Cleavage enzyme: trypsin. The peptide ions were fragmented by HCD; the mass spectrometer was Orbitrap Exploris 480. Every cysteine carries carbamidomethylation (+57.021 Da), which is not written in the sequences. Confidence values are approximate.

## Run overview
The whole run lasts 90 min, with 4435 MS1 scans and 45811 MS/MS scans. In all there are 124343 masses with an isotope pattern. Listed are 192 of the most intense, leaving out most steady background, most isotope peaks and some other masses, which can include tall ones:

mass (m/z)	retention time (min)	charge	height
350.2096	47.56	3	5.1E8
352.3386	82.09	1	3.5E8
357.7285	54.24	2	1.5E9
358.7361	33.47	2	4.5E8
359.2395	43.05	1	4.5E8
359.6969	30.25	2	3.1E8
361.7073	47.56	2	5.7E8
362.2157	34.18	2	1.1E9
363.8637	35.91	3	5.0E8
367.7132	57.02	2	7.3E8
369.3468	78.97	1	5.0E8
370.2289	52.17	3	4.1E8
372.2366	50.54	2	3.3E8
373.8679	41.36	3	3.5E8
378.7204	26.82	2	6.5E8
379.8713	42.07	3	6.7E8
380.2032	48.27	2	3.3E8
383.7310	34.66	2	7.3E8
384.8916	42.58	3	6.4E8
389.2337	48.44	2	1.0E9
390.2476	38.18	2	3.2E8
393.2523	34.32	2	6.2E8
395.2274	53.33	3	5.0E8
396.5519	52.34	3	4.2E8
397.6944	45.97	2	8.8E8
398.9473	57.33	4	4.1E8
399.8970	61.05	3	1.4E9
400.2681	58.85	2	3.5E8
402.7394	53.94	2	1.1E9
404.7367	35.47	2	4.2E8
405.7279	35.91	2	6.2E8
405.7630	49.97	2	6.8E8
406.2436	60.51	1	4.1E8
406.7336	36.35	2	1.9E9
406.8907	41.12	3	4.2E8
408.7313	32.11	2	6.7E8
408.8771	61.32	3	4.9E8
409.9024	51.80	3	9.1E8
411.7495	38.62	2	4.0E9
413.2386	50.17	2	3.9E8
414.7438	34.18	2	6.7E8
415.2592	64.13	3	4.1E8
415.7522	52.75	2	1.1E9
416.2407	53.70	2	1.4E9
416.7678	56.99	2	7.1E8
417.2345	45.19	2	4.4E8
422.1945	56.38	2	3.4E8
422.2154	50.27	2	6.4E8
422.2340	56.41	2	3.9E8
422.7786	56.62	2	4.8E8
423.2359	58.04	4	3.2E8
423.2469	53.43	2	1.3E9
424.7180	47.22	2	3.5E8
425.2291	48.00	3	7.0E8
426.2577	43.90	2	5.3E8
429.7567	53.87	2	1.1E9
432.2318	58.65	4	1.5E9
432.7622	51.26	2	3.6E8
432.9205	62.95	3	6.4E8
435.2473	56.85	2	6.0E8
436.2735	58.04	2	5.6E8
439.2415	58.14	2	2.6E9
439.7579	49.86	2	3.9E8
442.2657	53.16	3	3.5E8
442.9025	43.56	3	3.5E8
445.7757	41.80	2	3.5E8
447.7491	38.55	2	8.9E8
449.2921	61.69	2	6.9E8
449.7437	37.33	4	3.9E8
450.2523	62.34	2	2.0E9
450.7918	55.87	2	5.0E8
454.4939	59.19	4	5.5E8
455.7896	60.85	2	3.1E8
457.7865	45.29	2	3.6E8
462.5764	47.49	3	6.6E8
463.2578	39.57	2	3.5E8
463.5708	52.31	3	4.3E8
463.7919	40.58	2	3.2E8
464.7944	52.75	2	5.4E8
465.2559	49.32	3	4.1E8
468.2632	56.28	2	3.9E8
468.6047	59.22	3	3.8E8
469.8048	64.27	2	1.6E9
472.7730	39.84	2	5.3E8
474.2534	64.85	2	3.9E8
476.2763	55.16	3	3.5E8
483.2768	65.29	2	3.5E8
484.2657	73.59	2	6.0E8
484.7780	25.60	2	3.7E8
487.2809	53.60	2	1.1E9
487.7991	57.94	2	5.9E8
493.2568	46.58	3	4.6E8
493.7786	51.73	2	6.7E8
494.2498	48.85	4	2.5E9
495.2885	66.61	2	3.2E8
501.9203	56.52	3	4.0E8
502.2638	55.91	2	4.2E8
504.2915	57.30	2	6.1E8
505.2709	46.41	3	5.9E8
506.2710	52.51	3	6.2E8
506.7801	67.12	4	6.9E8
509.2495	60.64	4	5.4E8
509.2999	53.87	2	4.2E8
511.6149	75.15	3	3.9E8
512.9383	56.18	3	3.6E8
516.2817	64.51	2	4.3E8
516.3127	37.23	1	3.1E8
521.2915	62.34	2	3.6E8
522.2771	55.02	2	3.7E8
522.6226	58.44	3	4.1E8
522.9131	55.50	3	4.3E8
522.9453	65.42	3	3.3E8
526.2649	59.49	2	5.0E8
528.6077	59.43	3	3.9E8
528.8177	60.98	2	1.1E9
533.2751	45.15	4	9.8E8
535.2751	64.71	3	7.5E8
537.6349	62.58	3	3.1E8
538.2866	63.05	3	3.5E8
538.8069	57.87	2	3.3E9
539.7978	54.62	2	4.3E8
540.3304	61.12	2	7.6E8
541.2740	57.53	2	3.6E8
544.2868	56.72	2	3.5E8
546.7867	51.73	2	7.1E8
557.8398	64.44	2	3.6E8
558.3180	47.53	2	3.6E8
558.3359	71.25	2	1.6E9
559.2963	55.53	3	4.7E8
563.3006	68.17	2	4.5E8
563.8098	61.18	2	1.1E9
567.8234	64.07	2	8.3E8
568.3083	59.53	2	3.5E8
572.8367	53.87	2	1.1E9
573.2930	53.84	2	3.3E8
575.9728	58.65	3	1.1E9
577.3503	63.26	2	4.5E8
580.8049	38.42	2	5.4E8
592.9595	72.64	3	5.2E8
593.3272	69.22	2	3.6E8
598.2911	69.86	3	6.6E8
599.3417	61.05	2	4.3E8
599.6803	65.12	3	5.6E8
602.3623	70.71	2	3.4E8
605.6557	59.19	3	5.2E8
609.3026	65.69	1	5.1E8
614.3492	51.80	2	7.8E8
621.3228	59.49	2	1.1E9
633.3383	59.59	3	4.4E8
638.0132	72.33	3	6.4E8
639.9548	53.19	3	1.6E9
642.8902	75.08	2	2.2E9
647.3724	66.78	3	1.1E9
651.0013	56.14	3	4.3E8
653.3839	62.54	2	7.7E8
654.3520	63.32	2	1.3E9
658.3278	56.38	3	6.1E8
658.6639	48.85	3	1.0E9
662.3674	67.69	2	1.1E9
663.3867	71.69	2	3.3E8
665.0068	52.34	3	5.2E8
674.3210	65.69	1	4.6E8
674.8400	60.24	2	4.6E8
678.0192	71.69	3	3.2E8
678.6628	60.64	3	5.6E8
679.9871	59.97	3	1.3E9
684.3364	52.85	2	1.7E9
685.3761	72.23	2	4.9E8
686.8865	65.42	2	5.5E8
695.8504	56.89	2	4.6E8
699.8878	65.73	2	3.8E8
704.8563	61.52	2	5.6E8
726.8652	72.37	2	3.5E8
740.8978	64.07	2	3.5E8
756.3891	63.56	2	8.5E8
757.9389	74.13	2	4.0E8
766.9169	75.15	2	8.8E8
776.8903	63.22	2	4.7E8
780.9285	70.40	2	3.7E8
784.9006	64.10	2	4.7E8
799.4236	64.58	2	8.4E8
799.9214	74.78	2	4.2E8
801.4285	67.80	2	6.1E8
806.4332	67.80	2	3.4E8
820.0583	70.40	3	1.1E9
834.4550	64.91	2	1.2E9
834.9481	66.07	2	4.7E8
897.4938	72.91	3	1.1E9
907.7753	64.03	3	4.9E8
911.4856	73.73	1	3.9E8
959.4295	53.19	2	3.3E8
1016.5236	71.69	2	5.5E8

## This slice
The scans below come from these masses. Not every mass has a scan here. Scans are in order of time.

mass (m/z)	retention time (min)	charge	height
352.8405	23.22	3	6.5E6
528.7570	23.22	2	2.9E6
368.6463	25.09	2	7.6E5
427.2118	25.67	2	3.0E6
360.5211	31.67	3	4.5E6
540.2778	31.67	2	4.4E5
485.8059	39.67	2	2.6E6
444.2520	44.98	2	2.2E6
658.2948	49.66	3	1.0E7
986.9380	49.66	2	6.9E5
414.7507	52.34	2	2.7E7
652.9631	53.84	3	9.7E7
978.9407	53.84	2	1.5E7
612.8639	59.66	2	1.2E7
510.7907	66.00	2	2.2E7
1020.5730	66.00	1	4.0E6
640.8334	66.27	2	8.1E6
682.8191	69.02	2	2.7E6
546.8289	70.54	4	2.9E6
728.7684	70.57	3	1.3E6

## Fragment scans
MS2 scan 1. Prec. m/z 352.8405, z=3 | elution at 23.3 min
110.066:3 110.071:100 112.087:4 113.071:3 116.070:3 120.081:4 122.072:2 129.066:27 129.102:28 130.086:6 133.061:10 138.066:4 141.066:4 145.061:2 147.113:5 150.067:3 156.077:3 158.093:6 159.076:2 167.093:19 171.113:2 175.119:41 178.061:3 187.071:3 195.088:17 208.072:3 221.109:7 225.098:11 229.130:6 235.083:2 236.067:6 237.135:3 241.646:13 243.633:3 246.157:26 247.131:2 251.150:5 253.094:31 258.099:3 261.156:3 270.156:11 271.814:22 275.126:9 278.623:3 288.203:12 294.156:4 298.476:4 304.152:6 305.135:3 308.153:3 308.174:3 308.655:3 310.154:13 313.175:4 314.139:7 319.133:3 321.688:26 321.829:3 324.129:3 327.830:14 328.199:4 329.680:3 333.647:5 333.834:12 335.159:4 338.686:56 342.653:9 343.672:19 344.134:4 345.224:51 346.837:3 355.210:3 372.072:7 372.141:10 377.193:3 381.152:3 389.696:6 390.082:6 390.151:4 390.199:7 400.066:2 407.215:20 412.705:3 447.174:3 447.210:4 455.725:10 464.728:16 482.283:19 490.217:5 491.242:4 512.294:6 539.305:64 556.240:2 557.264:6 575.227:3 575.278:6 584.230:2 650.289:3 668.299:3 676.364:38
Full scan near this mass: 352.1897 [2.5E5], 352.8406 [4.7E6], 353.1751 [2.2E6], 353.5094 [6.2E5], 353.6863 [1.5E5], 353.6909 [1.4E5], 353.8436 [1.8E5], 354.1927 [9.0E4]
Likeliest peptide: GADHHGHVAR
Est. probability: 99%
Fragment assignments: immonium H at 110.071, immonium R-NH3 at 112.087, b2 at 129.066, y1-NH3 at 158.093, int(AD-CO) at 159.076, int(HG-CO) at 167.093, int(VA) at 171.113, y1 at 175.119, int(AD) at 187.071, int(HG) at 195.088, int(DH-CO) at 225.098, y2-NH3 at 229.130, int(HV) at 237.135, y4++ at 241.646, y2 at 246.157, int(HH-CO) at 247.131, int(DH) at 253.094, y5++ at 270.156, y7+++ at 271.814, int(HH) at 275.126, int(GHV) at 294.156, int(HVA) at 308.174, y8+++ at 310.154, int(ADH) at 324.129, y3-NH3 at 328.199, y9+++ at 333.834, y6++ at 338.686, y3 at 345.224, precursor-H2O+++ at 346.837, b4 at 381.152, int(DHH) at 390.151, y7++ at 407.215, int(DHHG) at 447.174, y8-H2O++ at 455.725, y8++ at 464.728, y4 at 482.283, y9-H2O++ at 491.242, y5 at 539.305, b6 at 575.227, y6 at 676.364

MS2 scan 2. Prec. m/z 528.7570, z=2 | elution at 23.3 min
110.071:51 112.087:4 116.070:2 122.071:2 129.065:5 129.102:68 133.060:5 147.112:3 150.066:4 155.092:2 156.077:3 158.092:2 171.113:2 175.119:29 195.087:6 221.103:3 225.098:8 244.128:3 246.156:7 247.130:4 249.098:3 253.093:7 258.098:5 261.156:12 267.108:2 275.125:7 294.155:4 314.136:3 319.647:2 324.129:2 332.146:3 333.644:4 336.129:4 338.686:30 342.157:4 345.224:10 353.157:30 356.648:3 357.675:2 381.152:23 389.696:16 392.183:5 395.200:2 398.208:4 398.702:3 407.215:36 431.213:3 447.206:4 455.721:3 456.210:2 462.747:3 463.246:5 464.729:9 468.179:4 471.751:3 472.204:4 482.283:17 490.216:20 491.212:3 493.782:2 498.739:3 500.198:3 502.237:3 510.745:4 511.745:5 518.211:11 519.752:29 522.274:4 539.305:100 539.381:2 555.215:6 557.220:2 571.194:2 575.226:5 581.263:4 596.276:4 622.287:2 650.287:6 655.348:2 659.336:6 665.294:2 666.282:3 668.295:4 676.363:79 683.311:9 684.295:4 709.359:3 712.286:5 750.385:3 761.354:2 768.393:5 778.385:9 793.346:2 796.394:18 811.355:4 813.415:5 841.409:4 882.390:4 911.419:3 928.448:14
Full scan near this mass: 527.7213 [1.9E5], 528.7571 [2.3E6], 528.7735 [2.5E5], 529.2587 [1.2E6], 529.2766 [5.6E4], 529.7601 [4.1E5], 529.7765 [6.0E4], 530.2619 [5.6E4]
The same neutral mass as scan 1, in a different charge state and at about the same time. The peaks in common include that scan's y2, y3, y4, y5, y6, y6++, y7++ and y8++.
Likeliest peptide: GADHHGHVAR
Est. probability: 99%
Fragment assignments: immonium H at 110.071, immonium R-NH3 at 112.087, b2 at 129.065, y1-NH3 at 158.092, int(VA) at 171.113, y1 at 175.119, int(HG) at 195.087, int(DH-CO) at 225.098, y2 at 246.156, int(HH-CO) at 247.130, int(DH) at 253.093, int(HH) at 275.125, int(GHV) at 294.155, int(ADH) at 324.129, int(HHG) at 332.146, y6++ at 338.686, y3 at 345.224, a4 at 353.157, b7++ at 356.648, b4 at 381.152, y7-NH3++ at 398.702, y7++ at 407.215, int(HGHV) at 431.213, y8-H2O++ at 455.721, y8-NH3++ at 456.210, y8++ at 464.729, y4 at 482.283, a5 at 490.216, b5-H2O at 500.198, b5 at 518.211, precursor-H2O++ at 519.752, y5-NH3 at 522.274, y5 at 539.305, b6-H2O at 557.220, b6 at 575.226, y6-NH3 at 659.336, y6 at 676.363, a7 at 684.295, b7 at 712.286, b8-H2O at 793.346, y7-NH3 at 796.394, b8 at 811.355, y7 at 813.415, b9 at 882.390, y8-NH3 at 911.419, y8 at 928.448

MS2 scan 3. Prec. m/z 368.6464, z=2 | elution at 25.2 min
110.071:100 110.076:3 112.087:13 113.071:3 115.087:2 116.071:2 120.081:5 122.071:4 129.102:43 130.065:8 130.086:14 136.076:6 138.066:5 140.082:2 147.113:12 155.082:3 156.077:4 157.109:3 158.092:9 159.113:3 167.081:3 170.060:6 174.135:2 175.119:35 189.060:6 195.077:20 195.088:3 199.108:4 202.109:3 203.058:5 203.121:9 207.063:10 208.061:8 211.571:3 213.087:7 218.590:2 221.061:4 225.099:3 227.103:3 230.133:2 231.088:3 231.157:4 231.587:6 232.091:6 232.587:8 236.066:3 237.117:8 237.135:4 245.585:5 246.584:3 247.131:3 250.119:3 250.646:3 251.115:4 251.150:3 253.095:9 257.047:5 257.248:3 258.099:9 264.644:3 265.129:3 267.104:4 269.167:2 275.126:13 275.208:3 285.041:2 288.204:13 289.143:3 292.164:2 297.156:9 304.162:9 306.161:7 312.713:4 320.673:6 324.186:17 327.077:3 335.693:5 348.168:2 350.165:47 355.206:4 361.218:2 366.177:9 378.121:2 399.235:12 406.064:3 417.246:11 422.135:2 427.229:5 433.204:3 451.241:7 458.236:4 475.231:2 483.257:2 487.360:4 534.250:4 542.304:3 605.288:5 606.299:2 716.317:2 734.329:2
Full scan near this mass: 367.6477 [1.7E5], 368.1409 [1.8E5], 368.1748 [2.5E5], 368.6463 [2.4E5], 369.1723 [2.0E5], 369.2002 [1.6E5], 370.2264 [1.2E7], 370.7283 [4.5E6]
Likeliest peptide: unidentified

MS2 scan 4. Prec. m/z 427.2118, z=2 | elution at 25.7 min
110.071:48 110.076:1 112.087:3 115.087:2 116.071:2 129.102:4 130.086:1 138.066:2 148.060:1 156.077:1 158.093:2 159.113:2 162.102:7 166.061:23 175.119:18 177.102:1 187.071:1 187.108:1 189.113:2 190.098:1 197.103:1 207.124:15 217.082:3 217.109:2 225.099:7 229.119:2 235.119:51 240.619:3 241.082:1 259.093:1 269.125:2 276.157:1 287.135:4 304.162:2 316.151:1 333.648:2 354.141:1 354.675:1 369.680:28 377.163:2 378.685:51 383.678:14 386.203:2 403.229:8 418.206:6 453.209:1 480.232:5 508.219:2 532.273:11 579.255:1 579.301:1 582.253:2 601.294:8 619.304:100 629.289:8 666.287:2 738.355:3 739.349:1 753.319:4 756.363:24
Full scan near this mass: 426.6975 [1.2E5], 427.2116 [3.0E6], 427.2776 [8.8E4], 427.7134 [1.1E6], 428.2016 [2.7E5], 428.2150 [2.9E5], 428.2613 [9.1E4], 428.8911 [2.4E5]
Likeliest peptide: PHSEVER
Est. probability: 99%
Fragment assignments: immonium H at 110.071, immonium R-NH3 at 112.087, y1-NH3 at 158.093, y1 at 175.119, int(HS-CO) at 197.103, a2 at 207.124, int(SE) at 217.082, b2-H2O at 217.109, int(HS) at 225.099, int(EV) at 229.119, b2 at 235.119, y2-NH3 at 287.135, y2 at 304.162, int(SEV) at 316.151, int(HSE) at 354.141, y6-H2O++ at 369.680, y6++ at 378.685, y3-NH3 at 386.203, y3 at 403.229, precursor-H2O++ at 418.206, int(HSEV) at 453.209, y4 at 532.273, y5-H2O at 601.294, y5 at 619.304, y6-H2O at 738.355, y6 at 756.363

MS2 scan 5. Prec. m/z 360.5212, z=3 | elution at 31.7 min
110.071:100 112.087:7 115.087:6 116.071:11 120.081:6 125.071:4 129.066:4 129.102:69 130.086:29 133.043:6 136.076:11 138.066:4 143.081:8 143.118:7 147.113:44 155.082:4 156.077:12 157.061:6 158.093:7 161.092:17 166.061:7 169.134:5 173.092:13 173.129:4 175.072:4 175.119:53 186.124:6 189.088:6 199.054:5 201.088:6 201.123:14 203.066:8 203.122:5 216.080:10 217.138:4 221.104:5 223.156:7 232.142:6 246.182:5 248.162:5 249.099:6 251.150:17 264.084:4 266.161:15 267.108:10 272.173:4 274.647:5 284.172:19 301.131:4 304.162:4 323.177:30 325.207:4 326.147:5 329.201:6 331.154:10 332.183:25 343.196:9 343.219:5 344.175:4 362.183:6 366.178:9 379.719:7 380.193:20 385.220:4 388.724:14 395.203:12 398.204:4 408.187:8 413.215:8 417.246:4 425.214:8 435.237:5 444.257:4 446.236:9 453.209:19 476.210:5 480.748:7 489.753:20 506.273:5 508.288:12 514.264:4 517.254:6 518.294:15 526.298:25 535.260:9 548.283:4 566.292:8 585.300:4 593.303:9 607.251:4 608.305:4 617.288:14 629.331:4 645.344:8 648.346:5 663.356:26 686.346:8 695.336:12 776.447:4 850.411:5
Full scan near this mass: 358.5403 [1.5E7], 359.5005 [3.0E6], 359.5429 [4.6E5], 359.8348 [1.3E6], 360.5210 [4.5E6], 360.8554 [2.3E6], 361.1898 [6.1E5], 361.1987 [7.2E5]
Likeliest peptide: TSDIHIEHK
Est. probability: 99%
Fragment assignments: immonium H at 110.071, y1-H2O at 129.102, y1-NH3 at 130.086, y1 at 147.113, a2 at 161.092, b2 at 189.088, y2-H2O at 266.161, y2 at 284.172, y5-H2O++ at 323.177, y5++ at 332.183, int(HIE-H2O) at 362.183, int(DIH) at 366.178, y6-H2O++ at 379.719, int(HIE) at 380.193, y6++ at 388.724, y3-H2O at 395.203, y3 at 413.215, y7++ at 446.236, int(SDIH) at 453.209, y8-H2O++ at 480.748, y8++ at 489.753, y4-H2O at 508.288, int(HIEH) at 517.254, y4 at 526.298, y5-H2O at 645.344, y5 at 663.356, y6 at 776.447

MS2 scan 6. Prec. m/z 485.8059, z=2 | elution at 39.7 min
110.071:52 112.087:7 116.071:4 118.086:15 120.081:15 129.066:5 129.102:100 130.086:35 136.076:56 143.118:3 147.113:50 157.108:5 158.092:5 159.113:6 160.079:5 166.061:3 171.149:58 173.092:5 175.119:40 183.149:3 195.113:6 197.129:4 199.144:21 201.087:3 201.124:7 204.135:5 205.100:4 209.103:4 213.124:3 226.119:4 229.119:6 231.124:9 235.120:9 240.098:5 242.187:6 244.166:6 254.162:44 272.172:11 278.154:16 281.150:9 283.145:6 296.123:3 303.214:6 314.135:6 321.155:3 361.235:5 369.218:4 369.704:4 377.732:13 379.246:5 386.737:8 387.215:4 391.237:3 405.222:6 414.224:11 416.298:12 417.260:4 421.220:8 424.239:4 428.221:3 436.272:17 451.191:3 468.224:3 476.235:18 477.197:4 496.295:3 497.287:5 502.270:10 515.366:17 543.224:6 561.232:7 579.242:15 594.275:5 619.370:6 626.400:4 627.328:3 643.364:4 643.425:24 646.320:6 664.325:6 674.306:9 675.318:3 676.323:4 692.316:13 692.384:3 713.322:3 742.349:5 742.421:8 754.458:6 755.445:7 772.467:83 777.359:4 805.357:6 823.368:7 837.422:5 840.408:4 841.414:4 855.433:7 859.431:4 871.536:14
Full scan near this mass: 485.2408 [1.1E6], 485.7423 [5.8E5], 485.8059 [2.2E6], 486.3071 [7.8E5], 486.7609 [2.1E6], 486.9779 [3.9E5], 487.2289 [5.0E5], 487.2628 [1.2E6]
Likeliest peptide: VVEQVLKR
Est. probability: 99%
Fragment assignments: immonium R-NH3 at 112.087, y1-H2O at 157.108, y1-NH3 at 158.092, a2 at 171.149, y1 at 175.119, b2 at 199.144, y2 at 303.214, y6-H2O++ at 377.732, y6++ at 386.737, y3 at 416.298, y7++ at 436.272, y4 at 515.366, y5-NH3 at 626.400, y5 at 643.425, y6-H2O at 754.458, y6-NH3 at 755.445, y6 at 772.467, y7 at 871.536

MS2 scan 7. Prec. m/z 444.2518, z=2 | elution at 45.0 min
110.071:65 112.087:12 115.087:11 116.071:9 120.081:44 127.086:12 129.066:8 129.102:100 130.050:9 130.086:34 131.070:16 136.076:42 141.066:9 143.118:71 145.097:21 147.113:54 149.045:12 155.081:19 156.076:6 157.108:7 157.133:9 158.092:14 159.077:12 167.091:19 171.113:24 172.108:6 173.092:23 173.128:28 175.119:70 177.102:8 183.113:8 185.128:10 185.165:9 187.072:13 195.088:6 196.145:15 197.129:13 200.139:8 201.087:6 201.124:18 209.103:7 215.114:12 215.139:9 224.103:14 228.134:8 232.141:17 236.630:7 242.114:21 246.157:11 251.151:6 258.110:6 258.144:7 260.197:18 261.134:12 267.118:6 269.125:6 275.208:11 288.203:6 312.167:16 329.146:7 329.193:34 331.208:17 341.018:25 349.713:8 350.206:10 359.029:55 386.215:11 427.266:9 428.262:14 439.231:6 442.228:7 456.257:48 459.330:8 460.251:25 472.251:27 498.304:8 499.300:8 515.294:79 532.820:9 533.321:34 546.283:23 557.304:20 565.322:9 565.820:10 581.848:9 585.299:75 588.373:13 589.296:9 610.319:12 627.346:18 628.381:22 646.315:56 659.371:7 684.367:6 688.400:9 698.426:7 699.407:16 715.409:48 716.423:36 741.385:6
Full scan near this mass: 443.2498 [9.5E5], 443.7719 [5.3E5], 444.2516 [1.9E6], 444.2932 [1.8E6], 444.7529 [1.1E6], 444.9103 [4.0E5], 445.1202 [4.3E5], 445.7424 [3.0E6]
Likeliest peptide: ATSLSVPGR
Est. probability: 98%
Fragment assignments: immonium R-NH3 at 112.087, a2 at 145.097, b2-H2O at 155.081, y1-H2O at 157.108, y1-NH3 at 158.092, b2 at 173.092, y1 at 175.119, y2-NH3 at 215.114, y2 at 232.141, b3-H2O at 242.114, y3-NH3 at 312.167, y3 at 329.193, y4 at 428.262, b5-H2O at 442.228, y5 at 515.294, y6 at 628.381, y7 at 715.409

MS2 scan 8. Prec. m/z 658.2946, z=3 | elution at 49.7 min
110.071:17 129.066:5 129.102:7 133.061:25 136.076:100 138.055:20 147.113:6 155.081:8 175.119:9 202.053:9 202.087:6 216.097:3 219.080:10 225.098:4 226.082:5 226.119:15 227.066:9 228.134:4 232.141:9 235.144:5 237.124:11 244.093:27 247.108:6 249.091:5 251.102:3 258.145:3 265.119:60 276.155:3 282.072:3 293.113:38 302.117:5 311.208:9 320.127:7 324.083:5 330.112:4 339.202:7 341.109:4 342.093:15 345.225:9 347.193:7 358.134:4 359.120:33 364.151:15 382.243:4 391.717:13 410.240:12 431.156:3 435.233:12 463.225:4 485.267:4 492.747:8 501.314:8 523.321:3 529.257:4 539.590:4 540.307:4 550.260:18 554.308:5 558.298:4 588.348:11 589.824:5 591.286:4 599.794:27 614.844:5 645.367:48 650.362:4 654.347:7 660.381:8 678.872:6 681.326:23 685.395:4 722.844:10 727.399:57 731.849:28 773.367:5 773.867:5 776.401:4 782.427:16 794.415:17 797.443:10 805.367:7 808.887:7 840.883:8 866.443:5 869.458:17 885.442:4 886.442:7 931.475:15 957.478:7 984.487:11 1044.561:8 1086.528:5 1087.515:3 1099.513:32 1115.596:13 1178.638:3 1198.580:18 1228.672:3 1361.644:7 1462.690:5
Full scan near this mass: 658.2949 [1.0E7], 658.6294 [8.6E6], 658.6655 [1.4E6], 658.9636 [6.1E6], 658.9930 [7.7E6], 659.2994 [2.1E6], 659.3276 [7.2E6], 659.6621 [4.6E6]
Likeliest peptide: YEAM[Oxidation]TYVDDSHGSGVLGR
Est. probability: 99%
Fragment assignments: immonium H at 110.071, immonium Y at 136.076, y1 at 175.119, int(AM[Oxidation]) at 219.080, int(SH) at 225.098, y2 at 232.141, int(M[Oxidation]T) at 249.091, a2 at 265.119, b2 at 293.113, int(AM[Oxidation]T-H2O) at 302.117, int(AM[Oxidation]T) at 320.127, y3 at 345.225, b3 at 364.151, y8++ at 391.717, y9++ at 435.233, y10++ at 492.747, y5 at 501.314, y11++ at 550.260, y6 at 588.348, y12-NH3++ at 591.286, y12++ at 599.794, y7 at 645.367, y13++ at 681.326, y14-H2O++ at 722.844, y14++ at 731.849, y15-CH4SO++ at 773.367, y15-CH4SO++ 13C at 773.867, y8 at 782.427, y15++ at 805.367, y16-CH4SO++ at 808.887, y16++ at 840.883, y9 at 869.458, y10 at 984.487, y11 at 1099.513, y12 at 1198.580, y13 at 1361.644, y14 at 1462.690
Probable second peptide in the scan: DQNYPGAIAIHHPNVAEK (3+), giving y1 at 147.113, b2 at 244.093, y2 at 276.155, y3 at 347.193, b3 at 358.134, y7 at 794.415, y8 at 931.475, y9 at 1044.561, y10 at 1115.596, y11 at 1228.672

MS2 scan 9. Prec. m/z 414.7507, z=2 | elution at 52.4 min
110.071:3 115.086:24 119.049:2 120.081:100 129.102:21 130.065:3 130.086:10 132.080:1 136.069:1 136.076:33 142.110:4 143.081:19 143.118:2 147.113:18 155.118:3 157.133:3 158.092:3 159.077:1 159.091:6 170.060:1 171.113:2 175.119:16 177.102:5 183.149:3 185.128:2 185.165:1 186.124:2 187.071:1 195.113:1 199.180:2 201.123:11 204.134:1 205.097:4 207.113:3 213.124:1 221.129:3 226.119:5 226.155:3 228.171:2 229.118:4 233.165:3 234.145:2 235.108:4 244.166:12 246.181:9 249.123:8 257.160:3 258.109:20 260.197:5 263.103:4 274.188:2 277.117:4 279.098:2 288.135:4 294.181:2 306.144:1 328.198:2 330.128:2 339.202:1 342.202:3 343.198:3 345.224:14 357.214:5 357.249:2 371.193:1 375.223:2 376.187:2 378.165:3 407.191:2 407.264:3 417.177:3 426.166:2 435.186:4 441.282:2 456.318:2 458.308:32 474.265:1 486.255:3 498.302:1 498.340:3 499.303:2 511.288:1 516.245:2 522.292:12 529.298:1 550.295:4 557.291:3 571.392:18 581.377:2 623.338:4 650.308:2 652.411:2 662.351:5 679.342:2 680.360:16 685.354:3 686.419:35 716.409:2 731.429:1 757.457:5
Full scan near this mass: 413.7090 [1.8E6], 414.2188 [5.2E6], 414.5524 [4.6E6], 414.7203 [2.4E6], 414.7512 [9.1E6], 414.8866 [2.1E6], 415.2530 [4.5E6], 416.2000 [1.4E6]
Likeliest peptide: AADILAVR
Est. probability: 99%
Fragment assignments: a2 at 115.086, b2 at 143.081, y1-NH3 at 158.092, y1 at 175.119, y2-NH3 at 257.160, b3 at 258.109, y2 at 274.188, y3-NH3 at 328.198, int(DIL) at 342.202, a4 at 343.198, y3 at 345.224, b4 at 371.193, y4-NH3 at 441.282, y4 at 458.308, y5 at 571.392, y6 at 686.419, y7 at 757.457

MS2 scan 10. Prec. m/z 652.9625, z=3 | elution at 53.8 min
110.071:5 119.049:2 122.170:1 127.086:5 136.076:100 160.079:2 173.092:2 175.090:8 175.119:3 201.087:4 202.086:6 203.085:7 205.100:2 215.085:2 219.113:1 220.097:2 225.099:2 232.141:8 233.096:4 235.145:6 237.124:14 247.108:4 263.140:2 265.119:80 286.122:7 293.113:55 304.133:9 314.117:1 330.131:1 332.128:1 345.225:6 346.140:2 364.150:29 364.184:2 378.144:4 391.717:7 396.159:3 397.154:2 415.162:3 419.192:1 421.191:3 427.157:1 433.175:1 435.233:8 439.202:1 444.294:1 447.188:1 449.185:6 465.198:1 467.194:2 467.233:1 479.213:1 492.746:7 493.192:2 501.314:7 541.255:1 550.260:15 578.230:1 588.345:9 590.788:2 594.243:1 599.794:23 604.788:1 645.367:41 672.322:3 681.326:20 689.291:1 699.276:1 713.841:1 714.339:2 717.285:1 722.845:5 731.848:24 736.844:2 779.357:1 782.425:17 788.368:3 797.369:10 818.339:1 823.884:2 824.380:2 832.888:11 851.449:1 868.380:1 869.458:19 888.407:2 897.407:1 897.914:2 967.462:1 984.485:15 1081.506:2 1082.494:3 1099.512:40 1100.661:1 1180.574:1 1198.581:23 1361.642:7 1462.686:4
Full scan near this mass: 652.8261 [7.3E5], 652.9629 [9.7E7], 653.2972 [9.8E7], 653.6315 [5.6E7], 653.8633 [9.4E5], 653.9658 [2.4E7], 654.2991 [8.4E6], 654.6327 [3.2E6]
Compared with scan 8, the neutral mass is about 16.00 Da lighter. Shared peaks include that scan's y11, y11++, y12, y12++, y13, y13++, y14 and y14++. Shifted by that mass, divided by the ion's charge: that scan's y15++ to 797.369, y16++ to 832.888.
Likeliest peptide: YEAMTYVDDSHGSGVLGR
Est. probability: 99%
Fragment assignments: immonium H at 110.071, immonium Y at 136.076, int(EA-CO) at 173.092, int(AM-CO) at 175.090, y1 at 175.119, int(EA) at 201.087, int(AM) at 203.085, int(MT-CO) at 205.100, int(MT-H2O) at 215.085, int(SH) at 225.099, y2 at 232.141, int(MT) at 233.096, int(YV-CO) at 235.145, int(YV) at 263.140, a2 at 265.119, int(AMT-H2O) at 286.122, b2 at 293.113, int(AMT) at 304.133, int(EAM-H2O) at 314.117, int(VDD) at 330.131, int(EAM) at 332.128, y3 at 345.225, b3-H2O at 346.140, b3 at 364.150, int(TYV) at 364.184, y8++ at 391.717, int(MTY) at 396.159, int(EAMT) at 433.175, y9++ at 435.233, y4 at 444.294, int(AMTY) at 467.194, int(TYVD) at 479.213, y10++ at 492.746, int(YVDD) at 493.192, y5 at 501.314, y11-H2O++ at 541.255, y11++ at 550.260, b5-H2O at 578.230, y6 at 588.345, y12-H2O++ at 590.788, y12++ at 599.794, y7 at 645.367, y13-H2O++ at 672.322, y13++ at 681.326, y14-H2O++ at 722.845, y14++ at 731.848, y8 at 782.425, y15-H2O++ at 788.368, y15++ at 797.369, y16-H2O++ at 823.884, y16-NH3++ at 824.380, y16++ at 832.888, y9-H2O at 851.449, y9 at 869.458, y17-H2O++ at 888.407, y17++ at 897.407, y17++ 13C at 897.914, y10-NH3 at 967.462, y10 at 984.485, y11-H2O at 1081.506, y11-NH3 at 1082.494, y11 at 1099.512, y12-H2O at 1180.574, y12 at 1198.581, y13 at 1361.642, y14 at 1462.686

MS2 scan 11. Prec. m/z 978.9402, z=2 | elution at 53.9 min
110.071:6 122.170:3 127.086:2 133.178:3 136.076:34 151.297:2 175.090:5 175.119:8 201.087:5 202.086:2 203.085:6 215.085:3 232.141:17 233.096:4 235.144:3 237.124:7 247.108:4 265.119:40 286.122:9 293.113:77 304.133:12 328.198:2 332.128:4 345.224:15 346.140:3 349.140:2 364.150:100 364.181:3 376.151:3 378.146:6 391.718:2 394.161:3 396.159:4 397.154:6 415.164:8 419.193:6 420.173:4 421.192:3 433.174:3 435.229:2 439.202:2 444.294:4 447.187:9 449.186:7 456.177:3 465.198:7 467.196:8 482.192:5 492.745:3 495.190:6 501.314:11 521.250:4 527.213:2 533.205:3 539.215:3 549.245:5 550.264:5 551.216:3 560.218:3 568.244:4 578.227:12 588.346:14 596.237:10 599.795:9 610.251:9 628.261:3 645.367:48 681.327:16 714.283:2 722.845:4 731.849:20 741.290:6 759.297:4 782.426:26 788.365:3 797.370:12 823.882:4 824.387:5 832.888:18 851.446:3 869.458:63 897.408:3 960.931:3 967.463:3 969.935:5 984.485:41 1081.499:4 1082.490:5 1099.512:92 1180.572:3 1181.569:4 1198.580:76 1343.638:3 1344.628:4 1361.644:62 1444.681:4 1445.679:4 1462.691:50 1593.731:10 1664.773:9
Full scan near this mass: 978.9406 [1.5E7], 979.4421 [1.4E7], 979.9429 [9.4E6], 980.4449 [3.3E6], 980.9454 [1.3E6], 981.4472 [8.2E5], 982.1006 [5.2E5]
The same neutral mass as scan 10, in a different charge state and at about the same time. Shared peaks include that scan's y12++, y13, y13++, y14, y14++, y15++, y16++ and y17++.
Likeliest peptide: YEAMTYVDDSHGSGVLGR
Est. probability: 99%
Fragment assignments: immonium H at 110.071, immonium Y at 136.076, int(AM-CO) at 175.090, y1 at 175.119, int(EA) at 201.087, int(AM) at 203.085, int(MT-H2O) at 215.085, y2 at 232.141, int(MT) at 233.096, a2 at 265.119, int(AMT-H2O) at 286.122, b2 at 293.113, int(AMT) at 304.133, y3-NH3 at 328.198, int(EAM) at 332.128, y3 at 345.224, b3-H2O at 346.140, b3 at 364.150, int(MTY-H2O) at 378.146, int(MTY) at 396.159, int(EAMT) at 433.174, y9++ at 435.229, y4 at 444.294, a4 at 467.196, y10++ at 492.745, b4 at 495.190, y5 at 501.314, y11++ at 550.264, a5 at 568.244, b5-H2O at 578.227, y6 at 588.346, b5 at 596.237, y12++ at 599.795, y7 at 645.367, y13++ at 681.327, y14-H2O++ at 722.845, y14++ at 731.849, b6-H2O at 741.290, b6 at 759.297, y8 at 782.426, y15-H2O++ at 788.365, y15++ at 797.370, y16-H2O++ at 823.882, y16-H2O++ 13C at 824.387, y16++ at 832.888, y9-H2O at 851.446, y9 at 869.458, y17++ at 897.408, y10-NH3 at 967.463, precursor-H2O++ at 969.935, y10 at 984.485, y11-H2O at 1081.499, y11-NH3 at 1082.490, y11 at 1099.512, y12-H2O at 1180.572, y12-H2O 13C at 1181.569, y12 at 1198.580, y13-H2O at 1343.638, y13-NH3 at 1344.628, y13 at 1361.644, y14-H2O at 1444.681, y14-H2O 13C at 1445.679, y14 at 1462.691, y15 at 1593.731, y16 at 1664.773

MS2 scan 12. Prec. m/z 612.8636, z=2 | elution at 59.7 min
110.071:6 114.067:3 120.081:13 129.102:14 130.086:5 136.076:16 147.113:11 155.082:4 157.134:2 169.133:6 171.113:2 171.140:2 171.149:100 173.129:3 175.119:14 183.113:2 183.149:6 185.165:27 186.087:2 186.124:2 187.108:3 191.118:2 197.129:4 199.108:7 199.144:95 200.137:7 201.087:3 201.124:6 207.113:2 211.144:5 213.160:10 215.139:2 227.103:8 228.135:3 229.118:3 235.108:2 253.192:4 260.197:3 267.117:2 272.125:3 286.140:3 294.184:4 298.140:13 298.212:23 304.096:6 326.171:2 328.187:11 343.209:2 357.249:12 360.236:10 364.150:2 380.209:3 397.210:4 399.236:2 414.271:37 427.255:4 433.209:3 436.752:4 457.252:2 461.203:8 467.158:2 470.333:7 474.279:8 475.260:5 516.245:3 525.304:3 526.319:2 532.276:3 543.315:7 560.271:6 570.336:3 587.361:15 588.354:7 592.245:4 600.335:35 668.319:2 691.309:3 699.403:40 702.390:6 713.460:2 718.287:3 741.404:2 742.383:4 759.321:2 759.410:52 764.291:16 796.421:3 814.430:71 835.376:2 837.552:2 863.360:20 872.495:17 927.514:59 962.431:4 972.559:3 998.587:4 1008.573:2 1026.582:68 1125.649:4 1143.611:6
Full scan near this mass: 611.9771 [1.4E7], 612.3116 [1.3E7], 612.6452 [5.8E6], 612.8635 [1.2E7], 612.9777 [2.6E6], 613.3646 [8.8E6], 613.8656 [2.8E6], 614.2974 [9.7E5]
Likeliest peptide: VVVIDVGEGPIK
Est. probability: 99%
Fragment assignments: y1-H2O at 129.102, y1-NH3 at 130.086, y1 at 147.113, int(GP) at 155.082, a2 at 171.149, int(PI-CO) at 183.149, int(VI-CO) at 185.165, b2 at 199.144, int(ID-CO) at 201.124, int(PI) at 211.144, int(VI) at 213.160, int(ID) at 229.118, y2 at 260.197, int(DVG) at 272.125, int(VGE) at 286.140, b3 at 298.212, int(VID) at 328.187, y3 at 357.249, y4 at 414.271, int(VVID) at 427.255, y5-H2O at 525.304, b5 at 526.319, y5 at 543.315, y6 at 600.335, y7 at 699.403, y8-H2O at 796.421, y8 at 814.430, y9 at 927.514, y10-H2O at 1008.573, y10 at 1026.582, y11 at 1125.649
Probable second peptide in the scan: VPEAYMGDVIGDINGKR (3+), giving y1 at 175.119, b2 at 197.129, b3 at 326.171, y3 at 360.236, b4 at 397.210, y4 at 474.279, b5 at 560.271, y5 at 587.361, b6 at 691.309, y6 at 702.390, y7 at 759.410, b8 at 863.360, y8 at 872.495, b9 at 962.431, y11 at 1143.611

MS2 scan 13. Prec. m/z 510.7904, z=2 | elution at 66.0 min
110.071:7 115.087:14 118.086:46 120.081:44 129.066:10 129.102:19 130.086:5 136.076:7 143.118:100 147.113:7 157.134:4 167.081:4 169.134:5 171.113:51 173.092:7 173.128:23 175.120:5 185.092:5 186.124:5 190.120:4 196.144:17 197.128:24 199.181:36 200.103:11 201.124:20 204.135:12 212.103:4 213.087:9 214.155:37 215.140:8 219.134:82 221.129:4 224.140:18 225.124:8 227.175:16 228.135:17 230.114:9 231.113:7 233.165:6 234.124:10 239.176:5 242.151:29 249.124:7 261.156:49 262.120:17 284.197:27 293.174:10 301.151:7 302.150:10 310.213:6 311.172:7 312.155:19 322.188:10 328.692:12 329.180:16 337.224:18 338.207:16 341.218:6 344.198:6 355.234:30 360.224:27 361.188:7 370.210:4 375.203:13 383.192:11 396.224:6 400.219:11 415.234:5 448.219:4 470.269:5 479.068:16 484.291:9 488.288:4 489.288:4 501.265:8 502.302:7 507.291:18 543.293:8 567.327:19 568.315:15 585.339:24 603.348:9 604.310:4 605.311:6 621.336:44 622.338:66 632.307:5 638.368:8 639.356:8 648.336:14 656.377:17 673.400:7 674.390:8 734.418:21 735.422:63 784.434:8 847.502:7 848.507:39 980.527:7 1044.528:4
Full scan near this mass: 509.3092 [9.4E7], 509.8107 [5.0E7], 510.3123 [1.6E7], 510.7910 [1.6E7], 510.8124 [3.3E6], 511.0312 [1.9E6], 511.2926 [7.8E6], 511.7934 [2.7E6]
Likeliest peptide: QLIFTAQTV
Est. probability: 99%
Fragment assignments: y1 at 118.086, immonium F at 120.081, y2-H2O at 201.124, a2 at 214.155, y2 at 219.134, b2-H2O at 224.140, b2-NH3 at 225.124, b2 at 242.151, int(TAQ) at 301.151, y3-H2O at 329.180, b3-H2O at 337.224, b3-NH3 at 338.207, b3 at 355.234, y4-H2O at 400.219, int(FTAQ) at 448.219, b4-H2O at 484.291, y5-H2O at 501.265, b4 at 502.302, b5-H2O at 585.339, b5 at 603.348, y6-H2O at 648.336, b6-H2O at 656.377, b6 at 674.390, b7-H2O at 784.434

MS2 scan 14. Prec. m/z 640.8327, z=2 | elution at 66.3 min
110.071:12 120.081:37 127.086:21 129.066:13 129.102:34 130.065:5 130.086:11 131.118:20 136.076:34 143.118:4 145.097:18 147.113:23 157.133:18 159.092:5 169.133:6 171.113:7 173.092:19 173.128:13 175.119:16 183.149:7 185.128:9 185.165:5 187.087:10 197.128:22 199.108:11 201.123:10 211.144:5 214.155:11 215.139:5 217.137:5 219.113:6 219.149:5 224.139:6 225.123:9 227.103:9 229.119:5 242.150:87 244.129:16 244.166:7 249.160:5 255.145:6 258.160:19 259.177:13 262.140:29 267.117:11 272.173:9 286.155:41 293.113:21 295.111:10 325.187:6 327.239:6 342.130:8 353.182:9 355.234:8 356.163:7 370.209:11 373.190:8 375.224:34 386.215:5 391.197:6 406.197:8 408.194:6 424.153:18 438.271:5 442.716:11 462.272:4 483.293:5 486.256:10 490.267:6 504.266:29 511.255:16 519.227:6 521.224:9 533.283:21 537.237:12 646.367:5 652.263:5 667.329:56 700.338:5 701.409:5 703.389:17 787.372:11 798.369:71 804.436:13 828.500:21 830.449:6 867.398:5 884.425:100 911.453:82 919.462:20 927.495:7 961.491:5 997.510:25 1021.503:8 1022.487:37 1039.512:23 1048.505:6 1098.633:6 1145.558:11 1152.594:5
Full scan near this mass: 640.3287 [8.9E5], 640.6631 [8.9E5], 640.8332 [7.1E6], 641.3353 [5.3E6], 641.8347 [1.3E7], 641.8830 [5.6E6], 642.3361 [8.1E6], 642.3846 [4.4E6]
Likeliest peptide: GALQLMYELDK
Est. probability: 99%
Fragment assignments: b2 at 129.066, y1-H2O at 129.102, y1-NH3 at 130.086, immonium Y at 136.076, y1 at 147.113, int(AL-CO) at 157.133, int(AL) at 185.128, int(LD-CO) at 201.123, a3 at 214.155, b3-H2O at 224.139, int(LD) at 229.119, b3 at 242.150, y2-H2O at 244.129, y2 at 262.140, int(MY-CO) at 267.117, int(YE) at 293.113, int(MY) at 295.111, b4-NH3 at 353.182, int(LQL) at 355.234, b4 at 370.209, int(QLM) at 373.190, y3 at 375.224, int(YEL) at 406.197, int(LMY) at 408.194, int(MYE) at 424.153, b5 at 483.293, y4-H2O at 486.256, y4 at 504.266, y8-H2O++ at 511.255, int(YELD) at 521.224, int(LMYE) at 537.237, y5 at 667.329, y6 at 798.369, y7 at 911.453, y8-H2O at 1021.503, y8-NH3 at 1022.487, y8 at 1039.512, y9 at 1152.594

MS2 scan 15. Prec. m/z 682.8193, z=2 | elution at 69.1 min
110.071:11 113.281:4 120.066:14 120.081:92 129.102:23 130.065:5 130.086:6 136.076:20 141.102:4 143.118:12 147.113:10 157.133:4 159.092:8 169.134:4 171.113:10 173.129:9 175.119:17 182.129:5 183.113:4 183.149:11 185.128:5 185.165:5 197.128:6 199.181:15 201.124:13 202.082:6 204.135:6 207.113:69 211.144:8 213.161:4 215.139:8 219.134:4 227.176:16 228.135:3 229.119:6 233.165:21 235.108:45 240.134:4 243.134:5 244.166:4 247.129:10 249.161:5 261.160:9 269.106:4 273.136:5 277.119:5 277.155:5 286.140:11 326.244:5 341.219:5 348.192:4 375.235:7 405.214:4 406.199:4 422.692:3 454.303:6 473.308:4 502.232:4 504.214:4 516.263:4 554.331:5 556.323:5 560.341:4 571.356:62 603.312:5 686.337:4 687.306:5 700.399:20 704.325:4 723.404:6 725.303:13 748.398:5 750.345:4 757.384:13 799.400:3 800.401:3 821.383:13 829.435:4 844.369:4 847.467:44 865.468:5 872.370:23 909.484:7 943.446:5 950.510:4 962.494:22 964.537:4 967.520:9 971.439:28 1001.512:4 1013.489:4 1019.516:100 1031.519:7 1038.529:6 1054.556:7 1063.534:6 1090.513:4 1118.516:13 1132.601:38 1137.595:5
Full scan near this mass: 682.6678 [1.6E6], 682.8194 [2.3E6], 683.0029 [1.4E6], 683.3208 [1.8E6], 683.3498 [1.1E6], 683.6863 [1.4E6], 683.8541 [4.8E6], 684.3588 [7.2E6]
Likeliest peptide: MHGLGNDFVFID
Est. probability: 55%
Fragment assignments: immonium H at 110.071, immonium F at 120.081, y2-H2O at 229.119, y2 at 247.129, b2 at 269.106, b7 at 725.303, b8 at 872.370, a9 at 943.446, b9 at 971.439, a10 at 1090.513, b10 at 1118.516

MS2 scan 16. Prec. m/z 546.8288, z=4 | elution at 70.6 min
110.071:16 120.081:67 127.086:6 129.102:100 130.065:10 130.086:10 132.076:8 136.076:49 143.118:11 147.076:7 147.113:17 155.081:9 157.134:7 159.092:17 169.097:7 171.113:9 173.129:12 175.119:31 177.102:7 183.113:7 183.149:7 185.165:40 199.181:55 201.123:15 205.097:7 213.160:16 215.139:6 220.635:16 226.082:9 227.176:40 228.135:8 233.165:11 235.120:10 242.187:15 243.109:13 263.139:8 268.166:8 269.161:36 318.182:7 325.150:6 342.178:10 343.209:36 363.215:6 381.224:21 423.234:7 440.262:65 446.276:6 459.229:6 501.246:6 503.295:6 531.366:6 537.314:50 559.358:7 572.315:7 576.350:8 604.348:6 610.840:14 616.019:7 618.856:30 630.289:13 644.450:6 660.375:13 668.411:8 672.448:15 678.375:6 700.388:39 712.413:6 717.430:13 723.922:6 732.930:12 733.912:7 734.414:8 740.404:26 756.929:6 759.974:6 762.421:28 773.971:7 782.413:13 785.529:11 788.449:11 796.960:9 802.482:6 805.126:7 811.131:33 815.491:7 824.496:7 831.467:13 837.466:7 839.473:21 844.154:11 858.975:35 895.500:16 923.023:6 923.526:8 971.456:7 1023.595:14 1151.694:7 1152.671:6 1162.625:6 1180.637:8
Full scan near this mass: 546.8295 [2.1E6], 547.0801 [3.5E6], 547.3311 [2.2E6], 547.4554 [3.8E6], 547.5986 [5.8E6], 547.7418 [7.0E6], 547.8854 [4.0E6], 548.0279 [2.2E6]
Likeliest peptide: ILLKGFIYSLRELTPPPAR
Est. probability: 99%
Fragment assignments: immonium F at 120.081, immonium Y at 136.076, int(PA) at 169.097, int(SL-CO) at 173.129, y1 at 175.119, int(GF-CO) at 177.102, int(SL-H2O) at 183.113, a2 at 199.181, int(SL) at 201.123, int(GF) at 205.097, int(LT) at 215.139, y4++ at 220.635, b2 at 227.176, int(LK) at 242.187, y5++ at 269.161, int(GFI) at 318.182, y3 at 343.209, y4-NH3 at 423.234, y4 at 440.262, int(LKGF) at 446.276, y5 at 537.314, y11++ at 618.856, a6 at 644.450, b6 at 672.448, y12++ at 700.388, b12++ at 717.430, y7-NH3 at 734.414, y13++ at 756.929, b13++ at 773.971, b7 at 785.529, b14-H2O++ at 815.491, b14++ at 824.496, y15++ at 858.975, y16++ at 923.023, y16++ 13C at 923.526

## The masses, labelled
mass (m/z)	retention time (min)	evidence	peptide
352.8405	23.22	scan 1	GADHHGHVAR
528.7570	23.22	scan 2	GADHHGHVAR
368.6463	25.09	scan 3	no label
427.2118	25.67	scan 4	PHSEVER
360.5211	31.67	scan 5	TSDIHIEHK
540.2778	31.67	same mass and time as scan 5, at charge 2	TSDIHIEHK
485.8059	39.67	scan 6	VVEQVLKR
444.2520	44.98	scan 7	ATSLSVPGR
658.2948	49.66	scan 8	YEAM[Oxidation]TYVDDSHGSGVLGR
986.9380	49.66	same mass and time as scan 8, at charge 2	YEAM[Oxidation]TYVDDSHGSGVLGR
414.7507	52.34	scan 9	AADILAVR
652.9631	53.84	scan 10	YEAMTYVDDSHGSGVLGR
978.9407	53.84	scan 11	YEAMTYVDDSHGSGVLGR
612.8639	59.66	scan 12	VVVIDVGEGPIK
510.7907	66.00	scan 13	QLIFTAQTV
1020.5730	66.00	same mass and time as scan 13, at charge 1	QLIFTAQTV
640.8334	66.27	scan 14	GALQLMYELDK
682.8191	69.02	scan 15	MHGLGNDFVFID (uncertain)
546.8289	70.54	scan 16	ILLKGFIYSLRELTPPPAR
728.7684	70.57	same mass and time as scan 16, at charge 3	ILLKGFIYSLRELTPPPAR